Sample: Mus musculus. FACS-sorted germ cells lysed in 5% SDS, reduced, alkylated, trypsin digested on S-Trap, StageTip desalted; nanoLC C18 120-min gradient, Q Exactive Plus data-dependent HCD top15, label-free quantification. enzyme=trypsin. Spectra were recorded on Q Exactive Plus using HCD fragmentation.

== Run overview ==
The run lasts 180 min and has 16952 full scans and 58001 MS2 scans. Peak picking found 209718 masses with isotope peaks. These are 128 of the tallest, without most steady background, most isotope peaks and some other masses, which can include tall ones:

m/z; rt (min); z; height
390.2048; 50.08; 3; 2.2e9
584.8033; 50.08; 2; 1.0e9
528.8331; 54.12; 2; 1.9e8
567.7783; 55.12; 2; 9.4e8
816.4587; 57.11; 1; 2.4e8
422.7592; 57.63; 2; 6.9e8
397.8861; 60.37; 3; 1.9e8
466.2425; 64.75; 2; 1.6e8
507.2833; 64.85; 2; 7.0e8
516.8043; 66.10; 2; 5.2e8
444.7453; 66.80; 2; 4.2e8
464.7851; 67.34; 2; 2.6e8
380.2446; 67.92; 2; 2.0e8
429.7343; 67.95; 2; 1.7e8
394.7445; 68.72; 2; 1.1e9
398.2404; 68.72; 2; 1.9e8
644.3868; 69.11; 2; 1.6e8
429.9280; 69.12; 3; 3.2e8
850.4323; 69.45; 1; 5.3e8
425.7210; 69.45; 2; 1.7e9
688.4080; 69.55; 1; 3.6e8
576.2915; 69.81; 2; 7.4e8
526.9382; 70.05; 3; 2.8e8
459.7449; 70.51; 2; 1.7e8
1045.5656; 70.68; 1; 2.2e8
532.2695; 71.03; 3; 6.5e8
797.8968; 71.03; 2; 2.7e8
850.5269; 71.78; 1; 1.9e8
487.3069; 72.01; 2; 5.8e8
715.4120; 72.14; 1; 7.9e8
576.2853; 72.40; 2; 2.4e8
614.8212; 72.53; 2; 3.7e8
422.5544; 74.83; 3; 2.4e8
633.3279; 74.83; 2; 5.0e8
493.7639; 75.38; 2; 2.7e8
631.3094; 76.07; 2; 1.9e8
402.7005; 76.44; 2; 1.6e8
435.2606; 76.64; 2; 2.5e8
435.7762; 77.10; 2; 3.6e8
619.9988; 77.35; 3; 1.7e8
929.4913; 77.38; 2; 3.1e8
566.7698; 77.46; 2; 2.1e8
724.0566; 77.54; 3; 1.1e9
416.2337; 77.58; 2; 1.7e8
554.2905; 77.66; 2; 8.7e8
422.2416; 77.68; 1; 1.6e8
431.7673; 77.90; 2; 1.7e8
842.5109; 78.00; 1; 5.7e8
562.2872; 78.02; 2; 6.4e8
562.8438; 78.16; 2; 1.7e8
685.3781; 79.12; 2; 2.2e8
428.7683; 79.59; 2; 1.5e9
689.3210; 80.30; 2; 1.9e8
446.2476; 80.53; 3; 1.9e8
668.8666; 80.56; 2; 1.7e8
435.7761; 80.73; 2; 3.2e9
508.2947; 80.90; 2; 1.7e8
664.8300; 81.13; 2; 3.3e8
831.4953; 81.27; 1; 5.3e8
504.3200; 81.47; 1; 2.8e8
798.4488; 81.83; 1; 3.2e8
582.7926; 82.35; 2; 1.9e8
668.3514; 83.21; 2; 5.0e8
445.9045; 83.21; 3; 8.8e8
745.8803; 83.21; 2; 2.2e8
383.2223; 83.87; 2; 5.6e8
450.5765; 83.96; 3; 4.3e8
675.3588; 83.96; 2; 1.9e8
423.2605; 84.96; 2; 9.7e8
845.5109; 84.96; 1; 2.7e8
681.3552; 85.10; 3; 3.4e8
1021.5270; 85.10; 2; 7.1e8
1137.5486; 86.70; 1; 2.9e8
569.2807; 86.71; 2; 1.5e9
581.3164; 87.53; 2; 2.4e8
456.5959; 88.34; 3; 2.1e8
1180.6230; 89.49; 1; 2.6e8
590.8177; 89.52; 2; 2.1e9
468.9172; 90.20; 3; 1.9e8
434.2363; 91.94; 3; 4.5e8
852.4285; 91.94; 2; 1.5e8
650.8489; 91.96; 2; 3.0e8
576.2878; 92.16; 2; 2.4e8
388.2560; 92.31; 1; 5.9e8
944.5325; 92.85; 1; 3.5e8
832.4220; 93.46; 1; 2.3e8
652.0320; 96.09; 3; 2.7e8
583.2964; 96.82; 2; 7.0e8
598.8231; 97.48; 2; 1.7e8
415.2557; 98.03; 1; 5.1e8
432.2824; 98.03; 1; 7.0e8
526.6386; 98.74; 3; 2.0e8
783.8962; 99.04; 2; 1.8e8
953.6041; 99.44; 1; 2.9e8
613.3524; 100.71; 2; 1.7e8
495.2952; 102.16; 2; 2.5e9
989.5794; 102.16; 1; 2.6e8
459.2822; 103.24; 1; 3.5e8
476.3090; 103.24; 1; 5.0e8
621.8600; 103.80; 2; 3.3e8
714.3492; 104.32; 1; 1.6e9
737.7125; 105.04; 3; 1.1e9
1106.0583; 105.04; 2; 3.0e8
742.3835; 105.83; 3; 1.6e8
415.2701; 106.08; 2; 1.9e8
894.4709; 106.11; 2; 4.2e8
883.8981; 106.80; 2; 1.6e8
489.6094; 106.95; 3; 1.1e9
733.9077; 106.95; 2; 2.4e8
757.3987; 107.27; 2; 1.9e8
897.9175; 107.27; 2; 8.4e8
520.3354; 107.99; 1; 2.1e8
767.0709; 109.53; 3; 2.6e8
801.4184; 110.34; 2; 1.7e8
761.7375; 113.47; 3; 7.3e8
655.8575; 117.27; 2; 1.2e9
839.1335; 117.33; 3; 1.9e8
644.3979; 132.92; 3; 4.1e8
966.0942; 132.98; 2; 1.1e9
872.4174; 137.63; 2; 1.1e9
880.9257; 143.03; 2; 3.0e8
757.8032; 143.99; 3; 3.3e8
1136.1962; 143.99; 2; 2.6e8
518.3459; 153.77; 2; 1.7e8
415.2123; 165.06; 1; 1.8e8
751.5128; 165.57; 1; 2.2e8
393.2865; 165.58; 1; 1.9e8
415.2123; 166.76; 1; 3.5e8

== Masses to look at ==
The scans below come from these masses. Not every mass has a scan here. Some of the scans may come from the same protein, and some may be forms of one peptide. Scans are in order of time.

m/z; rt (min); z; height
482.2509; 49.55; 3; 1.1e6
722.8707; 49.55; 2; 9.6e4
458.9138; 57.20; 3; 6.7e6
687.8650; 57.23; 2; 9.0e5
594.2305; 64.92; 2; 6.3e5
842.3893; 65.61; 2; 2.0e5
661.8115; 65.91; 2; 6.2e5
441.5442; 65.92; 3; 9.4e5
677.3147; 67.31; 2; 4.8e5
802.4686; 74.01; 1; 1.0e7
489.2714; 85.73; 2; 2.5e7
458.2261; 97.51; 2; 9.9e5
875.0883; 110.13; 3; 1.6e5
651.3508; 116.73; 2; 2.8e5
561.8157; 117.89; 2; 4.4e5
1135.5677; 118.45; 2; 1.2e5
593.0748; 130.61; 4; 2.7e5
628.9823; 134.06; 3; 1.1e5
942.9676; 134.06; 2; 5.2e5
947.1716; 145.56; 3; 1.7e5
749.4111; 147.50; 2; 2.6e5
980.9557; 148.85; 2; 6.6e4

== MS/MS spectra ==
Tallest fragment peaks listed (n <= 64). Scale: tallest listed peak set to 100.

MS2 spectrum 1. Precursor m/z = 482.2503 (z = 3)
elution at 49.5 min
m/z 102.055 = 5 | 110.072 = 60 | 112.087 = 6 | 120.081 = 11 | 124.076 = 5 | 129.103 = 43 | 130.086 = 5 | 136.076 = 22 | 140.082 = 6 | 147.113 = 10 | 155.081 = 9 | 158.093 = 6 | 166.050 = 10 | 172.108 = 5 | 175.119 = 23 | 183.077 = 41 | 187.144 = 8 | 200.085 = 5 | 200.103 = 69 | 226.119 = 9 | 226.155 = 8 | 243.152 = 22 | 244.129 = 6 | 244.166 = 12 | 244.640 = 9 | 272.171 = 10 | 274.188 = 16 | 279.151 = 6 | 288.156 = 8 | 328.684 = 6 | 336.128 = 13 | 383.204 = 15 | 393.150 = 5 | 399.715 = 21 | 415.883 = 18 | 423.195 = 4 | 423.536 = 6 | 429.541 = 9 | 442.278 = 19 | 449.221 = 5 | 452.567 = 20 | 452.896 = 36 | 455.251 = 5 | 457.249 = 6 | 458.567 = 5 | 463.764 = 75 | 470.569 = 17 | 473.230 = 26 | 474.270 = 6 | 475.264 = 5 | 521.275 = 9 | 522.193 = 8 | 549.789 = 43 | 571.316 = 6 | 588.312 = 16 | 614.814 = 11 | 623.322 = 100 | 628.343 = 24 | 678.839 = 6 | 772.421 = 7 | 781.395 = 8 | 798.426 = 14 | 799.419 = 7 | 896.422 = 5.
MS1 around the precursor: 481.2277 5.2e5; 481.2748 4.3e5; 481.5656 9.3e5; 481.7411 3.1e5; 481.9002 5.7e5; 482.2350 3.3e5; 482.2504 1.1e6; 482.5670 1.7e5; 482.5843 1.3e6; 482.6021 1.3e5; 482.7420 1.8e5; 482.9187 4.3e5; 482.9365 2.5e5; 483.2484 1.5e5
Candidates:
1) AQFGDKPSEGRPR (firm, 99%)
Protein: DNA-directed RNA polymerases I, II, and III subunit RPABC1 (Polr2e, Q80UW8)
Peak identities: 102.06: immonium E; 112.09: immonium R-NH3; 120.08: immonium F; 158.09: y1-NH3; 172.11: a2; 175.12: y1; 183.08: b2-NH3; 200.10: b2; 226.16: internal KP; 243.15: y4^2; 244.13: internal DK; 272.17: y2; 399.72: y7^2; 415.88: y11^3; 455.25: y8-NH3^2; 458.57: y12^3; 463.76: y8^2; 521.28: y9^2; 549.79: y10^2; 614.81: y11-NH3^2; 623.32: y11^2; 678.84: y12-NH3^2; 781.40: y7-NH3; 798.43: y7

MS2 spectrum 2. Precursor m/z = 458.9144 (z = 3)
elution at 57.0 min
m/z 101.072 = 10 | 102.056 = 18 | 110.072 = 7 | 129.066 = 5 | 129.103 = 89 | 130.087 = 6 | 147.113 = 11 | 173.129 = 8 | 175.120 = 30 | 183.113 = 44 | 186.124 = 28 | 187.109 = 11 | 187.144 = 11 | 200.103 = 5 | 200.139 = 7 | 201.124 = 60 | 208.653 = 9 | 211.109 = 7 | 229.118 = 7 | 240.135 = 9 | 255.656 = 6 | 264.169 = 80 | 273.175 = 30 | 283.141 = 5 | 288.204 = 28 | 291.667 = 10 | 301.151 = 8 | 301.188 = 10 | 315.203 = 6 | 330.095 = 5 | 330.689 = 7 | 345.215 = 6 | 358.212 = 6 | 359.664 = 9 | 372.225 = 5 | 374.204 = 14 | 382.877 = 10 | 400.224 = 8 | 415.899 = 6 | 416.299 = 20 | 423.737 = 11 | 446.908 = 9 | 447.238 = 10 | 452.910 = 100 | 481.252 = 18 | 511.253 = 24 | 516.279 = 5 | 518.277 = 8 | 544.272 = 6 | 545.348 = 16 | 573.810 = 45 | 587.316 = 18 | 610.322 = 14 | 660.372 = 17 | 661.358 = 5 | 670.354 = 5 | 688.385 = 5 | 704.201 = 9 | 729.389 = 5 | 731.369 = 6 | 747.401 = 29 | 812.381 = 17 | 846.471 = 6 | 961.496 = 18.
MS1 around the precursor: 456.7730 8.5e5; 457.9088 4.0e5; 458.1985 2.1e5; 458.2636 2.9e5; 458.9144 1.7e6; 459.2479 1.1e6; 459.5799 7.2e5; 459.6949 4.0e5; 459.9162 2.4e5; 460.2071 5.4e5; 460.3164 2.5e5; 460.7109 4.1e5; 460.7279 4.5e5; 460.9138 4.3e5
Candidates:
1) EVGKDVSDEKLR (firm, 99%)
Protein: Citrate synthase, mitochondrial (Cs, Q9CZU6)
Peak identities: 102.06: a1; 175.12: y1; 186.12: internal GK; 187.11: internal VS; 200.14: y3-NH3^2; 201.12: a2; 208.65: y3^2; 211.11: b2-H2O; 229.12: b2; 264.17: y4-H2O^2; 273.18: y4^2; 288.20: y2; 301.15: internal GKD; 330.69: y5^2; 374.20: y6^2; 382.88: y10^3; 415.90: y11^3; 416.30: y3; 423.74: y7^2; 452.91: p-H2O^3; 481.25: y8^2; 511.25: b5-H2O; 544.27: b10^2; 573.81: y10^2; 610.32: b6-H2O; 660.37: y5; 729.39: y6-H2O; 747.40: y6; 812.38: b8-H2O; 846.47: y7; 961.50: y8

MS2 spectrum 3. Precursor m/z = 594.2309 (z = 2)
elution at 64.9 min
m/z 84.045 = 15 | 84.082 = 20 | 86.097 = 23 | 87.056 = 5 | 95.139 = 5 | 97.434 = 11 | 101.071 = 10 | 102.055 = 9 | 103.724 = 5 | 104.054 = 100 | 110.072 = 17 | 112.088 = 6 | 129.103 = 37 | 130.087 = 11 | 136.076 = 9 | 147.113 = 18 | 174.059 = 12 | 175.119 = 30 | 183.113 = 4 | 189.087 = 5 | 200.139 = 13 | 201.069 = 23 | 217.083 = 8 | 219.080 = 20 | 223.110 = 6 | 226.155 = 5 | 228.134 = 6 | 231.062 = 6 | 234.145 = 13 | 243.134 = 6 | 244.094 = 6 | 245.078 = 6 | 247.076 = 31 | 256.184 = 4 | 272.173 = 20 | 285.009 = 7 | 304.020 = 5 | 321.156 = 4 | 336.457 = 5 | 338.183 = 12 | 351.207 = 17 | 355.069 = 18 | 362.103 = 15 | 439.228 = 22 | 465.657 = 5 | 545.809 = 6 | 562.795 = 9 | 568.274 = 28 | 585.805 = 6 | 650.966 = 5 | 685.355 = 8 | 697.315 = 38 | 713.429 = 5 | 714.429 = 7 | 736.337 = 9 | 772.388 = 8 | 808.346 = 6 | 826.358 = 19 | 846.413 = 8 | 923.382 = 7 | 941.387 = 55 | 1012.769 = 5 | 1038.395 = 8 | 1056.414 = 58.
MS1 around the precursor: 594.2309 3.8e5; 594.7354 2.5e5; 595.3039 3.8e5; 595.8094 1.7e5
Candidates:
1) MDDEEETYR (firm, 99%)
Protein: DNA-directed RNA polymerases I, II, and III subunit RPABC1 (Polr2e, Q80UW8)
Peak identities: 84.05: immonium E-H2O; 102.06: immonium E; 104.05: immonium M; 112.09: immonium R-NH3; 136.08: immonium Y; 175.12: y1; 217.08: internal DE-CO; 219.08: a2; 231.06: internal DD; 245.08: internal DE; 247.08: b2; 321.16: y2-NH3; 338.18: y2; 362.10: b3; 439.23: y3; 568.27: y4; 697.32: y5; 808.35: y6-H2O; 826.36: y6; 923.38: y7-H2O; 941.39: y7; 1038.40: y8-H2O; 1056.41: y8

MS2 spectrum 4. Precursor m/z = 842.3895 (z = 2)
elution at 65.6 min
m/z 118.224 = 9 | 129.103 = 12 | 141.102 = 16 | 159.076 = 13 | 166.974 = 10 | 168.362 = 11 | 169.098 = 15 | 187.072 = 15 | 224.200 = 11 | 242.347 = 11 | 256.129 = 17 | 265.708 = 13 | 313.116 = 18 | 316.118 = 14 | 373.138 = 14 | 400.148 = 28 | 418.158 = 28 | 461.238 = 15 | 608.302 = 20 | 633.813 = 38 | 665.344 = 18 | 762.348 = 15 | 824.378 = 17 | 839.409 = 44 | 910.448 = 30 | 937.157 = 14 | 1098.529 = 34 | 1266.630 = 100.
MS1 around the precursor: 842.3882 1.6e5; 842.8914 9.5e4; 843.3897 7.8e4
Candidates:
1) DASGSPASTASSGSSSSLK (good, 90%)
Protein: Transducin-like enhancer protein 1 (Tle1, Q62440)
Peak identities: 129.10: y1-H2O; 141.10: internal PA-CO; 159.08: a2; 169.10: internal PA; 187.07: b2; 256.13: internal SPA; 313.12: b4-H2O; 400.15: b5-H2O; 418.16: b5; 633.81: y14^2; 665.34: y7; 839.41: y9; 910.45: y10; 1098.53: y12; 1266.63: y14

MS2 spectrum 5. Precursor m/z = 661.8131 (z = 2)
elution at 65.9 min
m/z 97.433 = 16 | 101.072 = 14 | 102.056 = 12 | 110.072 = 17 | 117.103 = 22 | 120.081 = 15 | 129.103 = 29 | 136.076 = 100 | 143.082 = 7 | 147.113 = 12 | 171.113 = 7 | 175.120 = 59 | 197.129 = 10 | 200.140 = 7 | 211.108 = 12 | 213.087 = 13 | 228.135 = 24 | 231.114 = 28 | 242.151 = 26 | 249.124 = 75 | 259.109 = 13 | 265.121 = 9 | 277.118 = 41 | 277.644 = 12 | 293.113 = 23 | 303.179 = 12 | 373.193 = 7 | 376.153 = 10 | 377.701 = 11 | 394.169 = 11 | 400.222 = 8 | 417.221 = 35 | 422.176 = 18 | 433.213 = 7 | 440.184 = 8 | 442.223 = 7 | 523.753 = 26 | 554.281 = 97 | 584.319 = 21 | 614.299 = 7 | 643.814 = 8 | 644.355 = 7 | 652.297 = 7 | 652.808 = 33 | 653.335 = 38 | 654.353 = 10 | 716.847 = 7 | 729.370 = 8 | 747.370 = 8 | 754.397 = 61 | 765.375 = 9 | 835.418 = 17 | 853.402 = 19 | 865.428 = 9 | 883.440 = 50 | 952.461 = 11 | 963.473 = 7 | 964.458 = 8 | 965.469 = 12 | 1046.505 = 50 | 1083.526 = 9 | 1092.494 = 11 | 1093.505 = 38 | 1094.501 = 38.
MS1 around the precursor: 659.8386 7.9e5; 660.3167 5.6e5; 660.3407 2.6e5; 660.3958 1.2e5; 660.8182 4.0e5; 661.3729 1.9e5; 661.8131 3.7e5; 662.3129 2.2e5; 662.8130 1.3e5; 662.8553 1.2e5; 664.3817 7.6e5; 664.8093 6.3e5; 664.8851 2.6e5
Candidates:
1) EFYETVHNQR (firm, 99%)
Protein: Cell division control protein 45 homolog (Cdc45, Q9Z1X9)
Peak identities: 101.07: immonium Q; 102.06: a1; 110.07: immonium H; 120.08: immonium F; 136.08: immonium Y; 175.12: y1; 249.12: a2; 259.11: b2-H2O; 265.12: internal YE-CO; 277.12: b2; 293.11: internal YE; 303.18: y2; 377.70: y6^2; 417.22: y3; 422.18: b3-H2O; 433.21: y7-H2O^2; 440.18: b3; 442.22: y7^2; 523.75: y8^2; 554.28: y4; 652.81: p-H2O^2; 754.40: y6; 865.43: y7-H2O; 883.44: y7; 1046.51: y8

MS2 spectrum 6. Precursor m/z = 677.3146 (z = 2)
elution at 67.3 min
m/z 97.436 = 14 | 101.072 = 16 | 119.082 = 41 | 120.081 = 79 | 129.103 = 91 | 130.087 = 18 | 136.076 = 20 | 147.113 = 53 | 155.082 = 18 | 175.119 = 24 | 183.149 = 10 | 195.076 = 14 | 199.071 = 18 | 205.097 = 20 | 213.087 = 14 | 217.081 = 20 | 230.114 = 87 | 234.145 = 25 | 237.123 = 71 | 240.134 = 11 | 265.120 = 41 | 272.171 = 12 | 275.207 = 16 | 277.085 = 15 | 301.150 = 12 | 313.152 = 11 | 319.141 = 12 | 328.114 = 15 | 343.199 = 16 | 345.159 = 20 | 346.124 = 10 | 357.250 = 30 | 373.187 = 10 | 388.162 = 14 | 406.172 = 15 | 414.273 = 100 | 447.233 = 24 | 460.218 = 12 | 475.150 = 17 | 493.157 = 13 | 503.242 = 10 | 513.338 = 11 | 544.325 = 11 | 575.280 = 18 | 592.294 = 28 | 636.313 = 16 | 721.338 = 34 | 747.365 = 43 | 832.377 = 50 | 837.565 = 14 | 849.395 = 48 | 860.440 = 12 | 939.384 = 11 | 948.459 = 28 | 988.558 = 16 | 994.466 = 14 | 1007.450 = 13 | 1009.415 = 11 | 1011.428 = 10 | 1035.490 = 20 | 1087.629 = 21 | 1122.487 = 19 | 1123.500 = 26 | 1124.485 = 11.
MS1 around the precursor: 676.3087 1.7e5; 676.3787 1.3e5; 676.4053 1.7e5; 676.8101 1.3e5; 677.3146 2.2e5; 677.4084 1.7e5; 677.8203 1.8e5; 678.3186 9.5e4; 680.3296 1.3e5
Candidates:
1) FGNSVQESGDVSK (good, 90%)
Protein: Testis-expressed protein 15 (Tex15, F8VPN2)
Peak identities: 101.07: immonium Q; 120.08: immonium F; 129.10: y1-H2O; 130.09: y1-NH3; 147.11: y1; 205.10: b2; 234.15: y2; 301.15: internal NSV; 319.14: b3; 388.16: b4-H2O; 406.17: b4; 575.28: y11^2; 592.29: y6; 721.34: y7; 832.38: y8-NH3; 849.40: y8; 948.46: y9; 1035.49: y10

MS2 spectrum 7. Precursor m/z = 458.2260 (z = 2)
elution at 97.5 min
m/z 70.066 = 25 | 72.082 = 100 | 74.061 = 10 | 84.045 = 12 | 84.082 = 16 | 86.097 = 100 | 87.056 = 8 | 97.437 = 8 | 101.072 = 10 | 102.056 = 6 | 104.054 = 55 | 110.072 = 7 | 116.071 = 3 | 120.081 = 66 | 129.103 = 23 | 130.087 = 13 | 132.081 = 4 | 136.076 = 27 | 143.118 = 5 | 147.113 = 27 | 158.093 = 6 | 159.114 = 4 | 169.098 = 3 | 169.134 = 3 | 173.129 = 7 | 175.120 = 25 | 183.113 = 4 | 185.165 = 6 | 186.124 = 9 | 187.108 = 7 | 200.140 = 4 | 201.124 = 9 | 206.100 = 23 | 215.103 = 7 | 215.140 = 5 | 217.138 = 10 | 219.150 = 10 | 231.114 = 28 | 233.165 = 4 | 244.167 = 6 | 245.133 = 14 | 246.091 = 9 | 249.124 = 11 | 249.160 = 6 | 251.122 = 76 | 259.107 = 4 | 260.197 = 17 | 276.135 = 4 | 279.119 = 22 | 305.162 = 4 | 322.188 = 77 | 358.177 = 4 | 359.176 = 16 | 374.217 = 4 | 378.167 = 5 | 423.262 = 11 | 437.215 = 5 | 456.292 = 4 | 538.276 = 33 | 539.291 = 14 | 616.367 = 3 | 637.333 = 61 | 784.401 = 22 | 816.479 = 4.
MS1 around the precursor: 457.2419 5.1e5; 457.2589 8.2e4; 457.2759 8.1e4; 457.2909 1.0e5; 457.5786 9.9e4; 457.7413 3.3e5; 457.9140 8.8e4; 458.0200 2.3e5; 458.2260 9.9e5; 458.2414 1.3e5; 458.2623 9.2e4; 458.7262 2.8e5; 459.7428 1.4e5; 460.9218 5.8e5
Candidates:
1) MFVTDFR (firm, 98%)
Protein: Cell division control protein 45 homolog (Cdc45, Q9Z1X9)
Peak identities: 72.08: immonium V; 74.06: immonium T; 104.05: immonium M; 120.08: immonium F; 158.09: y1-NH3; 173.13: internal VT-CO; 175.12: y1; 183.11: internal VT-H2O; 201.12: internal VT; 251.12: a2; 279.12: b2; 305.16: y2-NH3; 322.19: y2; 437.22: y3; 637.33: y5; 784.40: y6

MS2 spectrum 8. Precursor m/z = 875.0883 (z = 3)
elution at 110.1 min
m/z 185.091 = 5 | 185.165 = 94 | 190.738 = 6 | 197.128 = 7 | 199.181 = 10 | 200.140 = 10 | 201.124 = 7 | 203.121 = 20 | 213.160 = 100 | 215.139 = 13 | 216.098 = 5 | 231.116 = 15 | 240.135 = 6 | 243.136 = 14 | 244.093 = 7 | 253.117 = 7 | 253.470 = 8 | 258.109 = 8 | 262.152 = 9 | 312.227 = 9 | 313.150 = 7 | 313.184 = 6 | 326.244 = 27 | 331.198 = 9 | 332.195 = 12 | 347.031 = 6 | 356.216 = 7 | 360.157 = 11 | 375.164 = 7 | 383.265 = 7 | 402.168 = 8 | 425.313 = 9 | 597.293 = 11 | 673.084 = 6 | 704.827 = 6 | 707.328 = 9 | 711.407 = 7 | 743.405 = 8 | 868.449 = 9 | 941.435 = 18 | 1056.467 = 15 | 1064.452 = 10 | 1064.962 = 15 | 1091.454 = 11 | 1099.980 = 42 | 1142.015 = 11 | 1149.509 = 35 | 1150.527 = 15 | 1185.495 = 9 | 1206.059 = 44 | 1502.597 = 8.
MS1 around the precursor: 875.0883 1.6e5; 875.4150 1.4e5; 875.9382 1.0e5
Candidates:
1) IVIVAEQRPDSTEEDSFQWMSR (good, 90%)
Protein: Disco interacting protein 2 homolog C (Dip2c, E9PWR4)
Peak identities: 185.17: a2; 213.16: b2; 258.11: internal EQ; 262.15: y2; 312.23: internal VIV; 326.24: b3; 383.27: internal VIVA; 425.31: b4; 707.33: y5; 941.44: y7; 1056.47: y8; 1064.45: y17^2; 1064.96: y17^2 13C; 1091.45: y18-NH3^2; 1099.98: y18^2; 1149.51: y19^2; 1185.50: y9; 1206.06: y20^2; 1502.60: y12

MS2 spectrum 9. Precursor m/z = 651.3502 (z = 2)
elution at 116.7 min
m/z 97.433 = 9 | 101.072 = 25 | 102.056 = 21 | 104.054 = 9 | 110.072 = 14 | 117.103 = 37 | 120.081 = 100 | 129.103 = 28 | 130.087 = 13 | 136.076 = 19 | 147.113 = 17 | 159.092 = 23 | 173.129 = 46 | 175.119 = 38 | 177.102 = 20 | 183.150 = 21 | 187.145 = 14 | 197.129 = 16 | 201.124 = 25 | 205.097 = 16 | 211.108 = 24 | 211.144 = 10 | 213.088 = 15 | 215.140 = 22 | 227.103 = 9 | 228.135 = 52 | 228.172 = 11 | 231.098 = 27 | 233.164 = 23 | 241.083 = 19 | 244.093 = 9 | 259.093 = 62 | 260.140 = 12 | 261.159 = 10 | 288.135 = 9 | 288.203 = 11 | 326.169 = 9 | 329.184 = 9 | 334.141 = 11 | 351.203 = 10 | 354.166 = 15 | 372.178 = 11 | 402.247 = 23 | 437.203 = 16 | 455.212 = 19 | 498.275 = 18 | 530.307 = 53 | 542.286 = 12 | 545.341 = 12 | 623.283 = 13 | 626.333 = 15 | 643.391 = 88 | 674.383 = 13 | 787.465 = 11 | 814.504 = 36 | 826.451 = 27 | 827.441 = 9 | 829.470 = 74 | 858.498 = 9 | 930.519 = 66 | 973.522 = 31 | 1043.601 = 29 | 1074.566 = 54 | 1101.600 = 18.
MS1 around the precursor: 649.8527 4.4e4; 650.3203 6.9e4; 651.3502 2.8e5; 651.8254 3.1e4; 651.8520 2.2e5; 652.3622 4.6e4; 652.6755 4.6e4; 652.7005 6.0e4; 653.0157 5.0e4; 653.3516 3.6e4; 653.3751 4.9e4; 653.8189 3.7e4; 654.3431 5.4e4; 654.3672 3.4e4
Candidates:
1) VQTFSIQFGFK (firm, 98%)
Protein: Cell division control protein 45 homolog (Cdc45, Q9Z1X9)
Peak identities: 101.07: immonium Q; 120.08: immonium F; 129.10: y1-H2O; 130.09: y1-NH3; 147.11: y1; 211.11: b2-NH3; 228.14: b2; 329.18: b3; 351.20: y3; 498.28: y4; 626.33: y5; 826.45: y7; 973.52: y8; 1074.57: y9
Probable second peptide in the scan: EELTWLQNLR (2+, m/z 651.35): 175.12: y1; 259.09: b2; 288.20: y2; 372.18: b3; 402.25: y3; 530.31: y4; 643.39: y5; 829.47: y6; 930.52: y7; 1043.60: y8

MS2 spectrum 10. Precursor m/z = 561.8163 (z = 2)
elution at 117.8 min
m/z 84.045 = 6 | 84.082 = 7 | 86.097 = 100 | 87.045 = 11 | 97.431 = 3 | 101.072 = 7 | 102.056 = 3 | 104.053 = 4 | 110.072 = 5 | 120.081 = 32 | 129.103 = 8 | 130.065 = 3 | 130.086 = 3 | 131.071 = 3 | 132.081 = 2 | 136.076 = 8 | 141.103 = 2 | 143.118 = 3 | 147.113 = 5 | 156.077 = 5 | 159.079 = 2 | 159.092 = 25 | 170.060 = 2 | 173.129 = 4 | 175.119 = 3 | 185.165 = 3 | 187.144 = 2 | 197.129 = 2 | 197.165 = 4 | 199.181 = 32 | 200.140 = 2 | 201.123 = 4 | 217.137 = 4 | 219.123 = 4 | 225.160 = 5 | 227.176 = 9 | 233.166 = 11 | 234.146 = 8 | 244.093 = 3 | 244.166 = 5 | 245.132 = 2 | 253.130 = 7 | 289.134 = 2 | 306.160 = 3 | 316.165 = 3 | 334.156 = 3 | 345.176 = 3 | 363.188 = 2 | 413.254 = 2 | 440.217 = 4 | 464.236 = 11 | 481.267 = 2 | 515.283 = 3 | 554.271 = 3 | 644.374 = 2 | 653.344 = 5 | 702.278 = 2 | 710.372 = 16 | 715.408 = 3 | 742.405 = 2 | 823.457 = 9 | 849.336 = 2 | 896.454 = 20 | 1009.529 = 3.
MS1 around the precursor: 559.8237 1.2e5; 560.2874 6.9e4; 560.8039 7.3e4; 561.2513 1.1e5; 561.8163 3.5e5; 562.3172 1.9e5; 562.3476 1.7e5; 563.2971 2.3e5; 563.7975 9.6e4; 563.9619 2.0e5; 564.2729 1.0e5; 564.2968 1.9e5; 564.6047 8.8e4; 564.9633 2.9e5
Candidates:
1) LLWFVTESK (firm, 99%)
Protein: Disco interacting protein 2 homolog C (Dip2c, E9PWR4)
Peak identities: 84.05: immonium E-H2O; 84.08: immonium K-NH3; 86.10: immonium L/I; 102.06: immonium E; 120.08: immonium F; 129.10: y1-H2O; 130.09: y1-NH3; 147.11: y1; 159.09: immonium W; 173.13: internal VT-CO; 199.18: a2; 201.12: internal VT; 227.18: b2; 234.15: y2; 306.16: internal WF-CO; 334.16: internal WF; 345.18: y3-H2O; 363.19: y3; 413.25: b3; 440.22: y7-NH3^2; 464.24: y4; 710.37: y6; 896.45: y7; 1009.53: y8

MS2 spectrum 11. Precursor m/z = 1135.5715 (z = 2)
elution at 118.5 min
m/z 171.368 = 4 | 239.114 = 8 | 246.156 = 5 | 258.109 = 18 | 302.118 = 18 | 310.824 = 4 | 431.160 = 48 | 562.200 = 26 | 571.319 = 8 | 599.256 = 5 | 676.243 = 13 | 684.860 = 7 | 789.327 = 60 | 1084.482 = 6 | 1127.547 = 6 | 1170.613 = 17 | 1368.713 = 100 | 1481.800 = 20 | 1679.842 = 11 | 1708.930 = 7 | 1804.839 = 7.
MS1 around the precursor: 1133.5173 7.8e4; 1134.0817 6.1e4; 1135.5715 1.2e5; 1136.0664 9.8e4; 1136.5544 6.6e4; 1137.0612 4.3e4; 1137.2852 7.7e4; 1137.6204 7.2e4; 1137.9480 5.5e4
Candidates:
1) [+42.0106]-MQEMNLLPTPESPVTRQEK (good, 90%)
Protein: 26S proteasome regulatory subunit 6A (Psmc3, O88685)
Peak identities: 258.11: internal QE; 302.12: b2; 431.16: b3; 562.20: b4; 676.24: b5; 684.86: y12^2; 789.33: b6; 1170.61: y10; 1368.71: y12; 1481.80: y13; 1708.93: y15

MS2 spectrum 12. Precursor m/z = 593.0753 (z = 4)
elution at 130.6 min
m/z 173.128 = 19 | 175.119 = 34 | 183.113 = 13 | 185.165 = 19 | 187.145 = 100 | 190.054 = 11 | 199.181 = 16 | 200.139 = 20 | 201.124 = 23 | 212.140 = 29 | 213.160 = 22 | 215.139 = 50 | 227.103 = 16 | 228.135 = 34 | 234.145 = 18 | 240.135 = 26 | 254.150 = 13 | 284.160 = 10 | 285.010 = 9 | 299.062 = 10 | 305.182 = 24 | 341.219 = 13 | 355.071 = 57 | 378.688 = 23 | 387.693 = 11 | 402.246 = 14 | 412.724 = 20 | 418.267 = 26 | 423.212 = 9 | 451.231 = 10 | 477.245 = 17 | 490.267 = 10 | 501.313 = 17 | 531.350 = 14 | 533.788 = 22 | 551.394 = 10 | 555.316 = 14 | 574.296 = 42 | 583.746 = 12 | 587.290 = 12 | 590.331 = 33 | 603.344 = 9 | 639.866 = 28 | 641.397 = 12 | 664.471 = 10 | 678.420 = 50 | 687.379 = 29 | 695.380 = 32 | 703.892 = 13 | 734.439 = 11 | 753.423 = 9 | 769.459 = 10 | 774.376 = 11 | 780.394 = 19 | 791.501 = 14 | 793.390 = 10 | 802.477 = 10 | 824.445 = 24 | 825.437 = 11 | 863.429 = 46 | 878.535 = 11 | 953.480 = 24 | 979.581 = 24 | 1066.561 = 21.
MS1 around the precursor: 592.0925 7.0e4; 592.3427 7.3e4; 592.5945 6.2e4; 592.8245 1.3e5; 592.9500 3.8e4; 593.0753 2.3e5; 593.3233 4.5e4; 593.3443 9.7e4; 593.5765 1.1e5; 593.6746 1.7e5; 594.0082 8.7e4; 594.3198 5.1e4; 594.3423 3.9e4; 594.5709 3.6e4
Candidates: not identified
Part of the spectrum fits: TLASLSPETSLFIIASK (3+, m/z 593.34): 215.14: b2; 234.15: y2; 305.18: y3; 418.27: y4; 531.35: y5; 678.42: y6; 791.50: y7; 878.54: y8; 979.58: y9

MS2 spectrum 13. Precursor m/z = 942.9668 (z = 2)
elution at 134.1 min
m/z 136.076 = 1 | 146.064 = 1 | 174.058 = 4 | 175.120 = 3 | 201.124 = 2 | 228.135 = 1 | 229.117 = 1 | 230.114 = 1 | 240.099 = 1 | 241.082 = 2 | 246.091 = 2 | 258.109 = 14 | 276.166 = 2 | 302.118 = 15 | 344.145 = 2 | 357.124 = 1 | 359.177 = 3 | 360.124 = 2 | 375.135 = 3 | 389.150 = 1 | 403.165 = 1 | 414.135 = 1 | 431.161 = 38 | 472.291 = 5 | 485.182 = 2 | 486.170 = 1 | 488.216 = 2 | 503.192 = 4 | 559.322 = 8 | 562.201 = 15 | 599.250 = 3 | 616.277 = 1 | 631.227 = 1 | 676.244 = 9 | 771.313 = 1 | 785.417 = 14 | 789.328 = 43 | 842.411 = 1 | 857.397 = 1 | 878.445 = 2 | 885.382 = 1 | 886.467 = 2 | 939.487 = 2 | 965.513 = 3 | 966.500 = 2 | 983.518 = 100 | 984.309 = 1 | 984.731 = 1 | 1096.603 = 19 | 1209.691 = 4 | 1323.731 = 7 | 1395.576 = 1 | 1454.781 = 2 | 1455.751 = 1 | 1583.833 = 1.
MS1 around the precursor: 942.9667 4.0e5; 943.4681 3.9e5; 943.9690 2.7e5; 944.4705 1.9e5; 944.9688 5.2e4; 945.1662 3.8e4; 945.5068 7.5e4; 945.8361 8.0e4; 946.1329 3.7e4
Against scan 11, the neutral mass is about 385.21 Da lighter. The peaks in common include that scan's b2, b3, b4, b5 and b6. Moved by the same mass: that scan's y10 to 785.42 (y7 here), y12 to 983.52 (y9 here), y13 to 1096.60 (y10 here), y15 to 1323.73 (y12 here).
Candidates:
1) [+42.0106]-MQEMNLLPTPESPVTR (firm, 99%)
Protein: 26S proteasome regulatory subunit 6A (Psmc3, O88685)
Peak identities: 146.06: a1; 174.06: b1; 175.12: y1; 201.12: internal VT; 228.14: internal NL; 230.11: internal QE-CO; 240.10: internal QE-H2O; 246.09: internal MN; 258.11: internal QE; 276.17: y2; 302.12: b2; 357.12: internal EMN-H2O; 359.18: internal MNL; 375.14: internal EMN; 389.15: internal QEM; 403.17: a3; 414.14: b3-NH3; 431.16: b3; 472.29: y4; 488.22: internal EMNL; 503.19: internal QEMN; 559.32: y5; 562.20: b4; 676.24: b5; 771.31: b6-H2O; 785.42: y7; 789.33: b6; 885.38: b7-NH3; 886.47: y8; 965.51: y9-H2O; 966.50: y9-NH3; 983.52: y9; 1096.60: y10; 1209.69: y11; 1323.73: y12; 1454.78: y13

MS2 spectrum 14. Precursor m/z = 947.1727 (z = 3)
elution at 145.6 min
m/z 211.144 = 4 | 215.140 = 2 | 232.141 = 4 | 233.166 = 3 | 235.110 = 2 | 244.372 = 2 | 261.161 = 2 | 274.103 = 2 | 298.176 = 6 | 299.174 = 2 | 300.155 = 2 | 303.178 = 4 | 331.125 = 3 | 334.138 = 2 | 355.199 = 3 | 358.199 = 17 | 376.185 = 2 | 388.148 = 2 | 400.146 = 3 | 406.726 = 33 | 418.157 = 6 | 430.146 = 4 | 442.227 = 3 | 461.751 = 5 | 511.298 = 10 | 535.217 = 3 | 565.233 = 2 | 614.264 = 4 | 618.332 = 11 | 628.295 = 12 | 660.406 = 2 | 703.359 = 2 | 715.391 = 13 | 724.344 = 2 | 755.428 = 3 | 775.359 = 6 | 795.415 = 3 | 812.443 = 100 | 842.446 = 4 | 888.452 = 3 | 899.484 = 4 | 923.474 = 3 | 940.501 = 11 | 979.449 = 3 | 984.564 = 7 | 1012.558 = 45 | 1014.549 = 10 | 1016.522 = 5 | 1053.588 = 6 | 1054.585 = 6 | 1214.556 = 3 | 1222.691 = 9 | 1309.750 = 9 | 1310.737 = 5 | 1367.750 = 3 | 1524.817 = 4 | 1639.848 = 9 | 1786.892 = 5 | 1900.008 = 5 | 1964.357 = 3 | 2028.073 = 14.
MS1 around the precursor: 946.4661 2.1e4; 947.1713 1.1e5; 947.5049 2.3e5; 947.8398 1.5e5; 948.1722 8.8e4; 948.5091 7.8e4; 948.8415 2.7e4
Candidates:
1) [+42.0106]-AALGRPFSGLPLSGSADFLQPPPAFAGR (firm, 99%)
Protein: Coiled-coil domain-containing protein 117 (Ccdc117, Q6PB51)
Peak identities: 211.14: internal LP; 232.14: y2; 233.17: internal FL-CO; 235.11: internal FS; 261.16: internal FL; 274.10: internal SAD; 298.18: b3; 303.18: y3; 331.13: internal GSAD; 334.14: internal ADF; 355.20: b4; 358.20: y7^2; 376.19: internal DFL; 406.73: y8^2; 442.23: internal PLSGS; 511.30: b5; 618.33: y6; 715.39: y7; 755.43: b7; 795.42: y8-NH3; 812.44: y8; 842.45: b8; 899.48: b9; 923.47: y9-NH3; 940.50: y9; 984.56: a10; 1012.56: b10; 1014.55: b20^2; 1053.59: y10; 1054.59: y10 13C; 1222.69: b12; 1309.75: b13; 1524.82: b16; 1639.85: b17; 1786.89: b18; 1900.01: b19; 2028.07: b20

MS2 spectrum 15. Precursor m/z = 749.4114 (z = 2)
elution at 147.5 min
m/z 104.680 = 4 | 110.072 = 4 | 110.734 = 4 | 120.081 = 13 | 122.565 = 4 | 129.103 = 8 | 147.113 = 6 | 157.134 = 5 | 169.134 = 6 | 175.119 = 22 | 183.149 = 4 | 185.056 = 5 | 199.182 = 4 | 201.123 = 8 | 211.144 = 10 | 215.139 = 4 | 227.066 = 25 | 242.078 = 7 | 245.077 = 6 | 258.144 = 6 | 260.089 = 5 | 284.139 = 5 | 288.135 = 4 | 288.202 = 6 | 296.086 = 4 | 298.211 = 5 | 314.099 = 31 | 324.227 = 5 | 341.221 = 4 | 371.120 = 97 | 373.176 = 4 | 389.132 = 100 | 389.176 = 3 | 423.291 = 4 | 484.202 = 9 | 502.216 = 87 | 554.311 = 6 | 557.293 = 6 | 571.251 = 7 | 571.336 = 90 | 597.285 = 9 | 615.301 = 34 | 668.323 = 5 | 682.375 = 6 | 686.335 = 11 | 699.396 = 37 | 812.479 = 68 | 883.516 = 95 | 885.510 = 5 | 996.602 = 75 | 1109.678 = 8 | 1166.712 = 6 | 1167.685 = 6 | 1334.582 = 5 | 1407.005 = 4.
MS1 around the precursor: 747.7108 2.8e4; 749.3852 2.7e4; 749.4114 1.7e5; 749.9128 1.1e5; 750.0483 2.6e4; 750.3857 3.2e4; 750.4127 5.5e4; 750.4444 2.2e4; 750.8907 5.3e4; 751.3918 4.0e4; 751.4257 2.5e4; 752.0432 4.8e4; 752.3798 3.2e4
Candidates:
1) [+42.0106]-SDSGLLALQPWIR (firm, 99%)
Protein: Adrenocortical dysplasia protein (Acd, Q5EE38)
Peak identities: 175.12: y1; 227.07: b2-H2O; 242.08: internal DSG-H2O; 245.08: b2; 258.14: internal SGL; 260.09: internal DSG; 284.14: internal PW; 288.20: y2; 298.21: internal LLA; 314.10: b3-H2O; 371.12: b4-H2O; 373.18: internal DSGL; 389.13: b4; 484.20: b5-H2O; 502.22: b5; 554.31: y4-NH3; 571.34: y4; 597.29: b6-H2O; 615.30: b6; 668.32: b7-H2O; 682.38: y5-NH3; 686.34: b7; 699.40: y5; 812.48: y6; 883.52: y7; 996.60: y8; 1109.68: y9; 1166.71: y10

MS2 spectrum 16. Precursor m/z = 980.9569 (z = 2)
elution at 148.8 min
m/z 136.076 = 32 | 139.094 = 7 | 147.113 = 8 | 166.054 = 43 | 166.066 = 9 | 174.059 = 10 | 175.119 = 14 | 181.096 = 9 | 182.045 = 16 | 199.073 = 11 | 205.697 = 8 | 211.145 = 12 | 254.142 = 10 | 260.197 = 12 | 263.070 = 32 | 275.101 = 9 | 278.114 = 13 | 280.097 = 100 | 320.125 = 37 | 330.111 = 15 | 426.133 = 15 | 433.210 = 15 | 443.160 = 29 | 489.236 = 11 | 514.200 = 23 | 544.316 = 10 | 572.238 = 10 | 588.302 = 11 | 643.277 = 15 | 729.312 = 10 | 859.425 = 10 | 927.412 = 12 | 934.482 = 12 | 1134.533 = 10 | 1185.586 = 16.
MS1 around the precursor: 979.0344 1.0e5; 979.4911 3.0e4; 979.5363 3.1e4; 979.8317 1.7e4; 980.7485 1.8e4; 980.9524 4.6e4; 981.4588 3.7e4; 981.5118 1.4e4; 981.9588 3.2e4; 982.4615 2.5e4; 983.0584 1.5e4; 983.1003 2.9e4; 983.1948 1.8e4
Candidates:
1) DGFLADQLDPIYVAYNM[+15.9949] (good, 90%)
Protein: Disco interacting protein 2 homolog C (Dip2c, E9PWR4)
Peak identities: 136.08: immonium Y; 166.05: y1; 211.15: internal PI; 263.07: y2-NH3; 278.11: internal YN; 280.10: y2; 320.13: b3; 426.13: y3-NH3; 433.21: b4; 443.16: y3; 489.24: internal DPIY; 514.20: y4; 544.32: internal PIYVA; 1185.59: b11

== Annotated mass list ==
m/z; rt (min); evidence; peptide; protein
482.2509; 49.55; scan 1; AQFGDKPSEGRPR; Polr2e
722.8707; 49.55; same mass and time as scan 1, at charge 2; AQFGDKPSEGRPR; Polr2e
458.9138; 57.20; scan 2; EVGKDVSDEKLR; Cs
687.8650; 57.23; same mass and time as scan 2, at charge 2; EVGKDVSDEKLR; Cs
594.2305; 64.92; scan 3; MDDEEETYR; Polr2e
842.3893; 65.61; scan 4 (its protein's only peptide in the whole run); DASGSPASTASSGSSSSLK; Tle1 (rests on one peptide)
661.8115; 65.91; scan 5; EFYETVHNQR; Cdc45
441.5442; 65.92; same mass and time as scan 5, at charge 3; EFYETVHNQR; Cdc45
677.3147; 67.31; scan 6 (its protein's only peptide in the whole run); FGNSVQESGDVSK; Tex15 (rests on one peptide)
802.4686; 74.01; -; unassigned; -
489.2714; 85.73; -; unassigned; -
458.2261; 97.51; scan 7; MFVTDFR; Cdc45
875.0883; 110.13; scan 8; IVIVAEQRPDSTEEDSFQWMSR; Dip2c
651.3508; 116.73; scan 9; VQTFSIQFGFK; Cdc45
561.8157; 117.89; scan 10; LLWFVTESK; Dip2c
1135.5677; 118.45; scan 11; [+42.0106]-MQEMNLLPTPESPVTRQEK; Psmc3
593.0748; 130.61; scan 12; unassigned; -
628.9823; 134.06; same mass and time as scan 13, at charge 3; [+42.0106]-MQEMNLLPTPESPVTR; Psmc3
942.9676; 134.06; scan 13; [+42.0106]-MQEMNLLPTPESPVTR; Psmc3
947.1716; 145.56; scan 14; [+42.0106]-AALGRPFSGLPLSGSADFLQPPPAFAGR; Ccdc117
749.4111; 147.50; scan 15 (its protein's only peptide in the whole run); [+42.0106]-SDSGLLALQPWIR; Acd (rests on one peptide)
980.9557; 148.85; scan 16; DGFLADQLDPIYVAYNM[+15.9949]; Dip2c

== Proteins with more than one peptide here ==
- Scans 1 and 3: 2 peptides of DNA-directed RNA polymerases I, II, and III subunit RPABC1 (Polr2e, Q80UW8). These scans cover residues 1-9 and 42-54 of its 210 residues.
- Scans 5, 7 and 9: 3 peptides of Cell division control protein 45 homolog (Cdc45, Q9Z1X9). These scans cover residues 1-7, 9-18 and 358-368 of its 566 residues.
- Scans 8, 10 and 16: 3 peptides of Disco interacting protein 2 homolog C (Dip2c, E9PWR4). These scans cover residues 466-474, 841-862 and 1541-1557 of its 1557 residues.
- Scans 11 and 13: 2 peptides of 26S proteasome regulatory subunit 6A (Psmc3, O88685). These scans cover residues 1-19 of its 442 residues.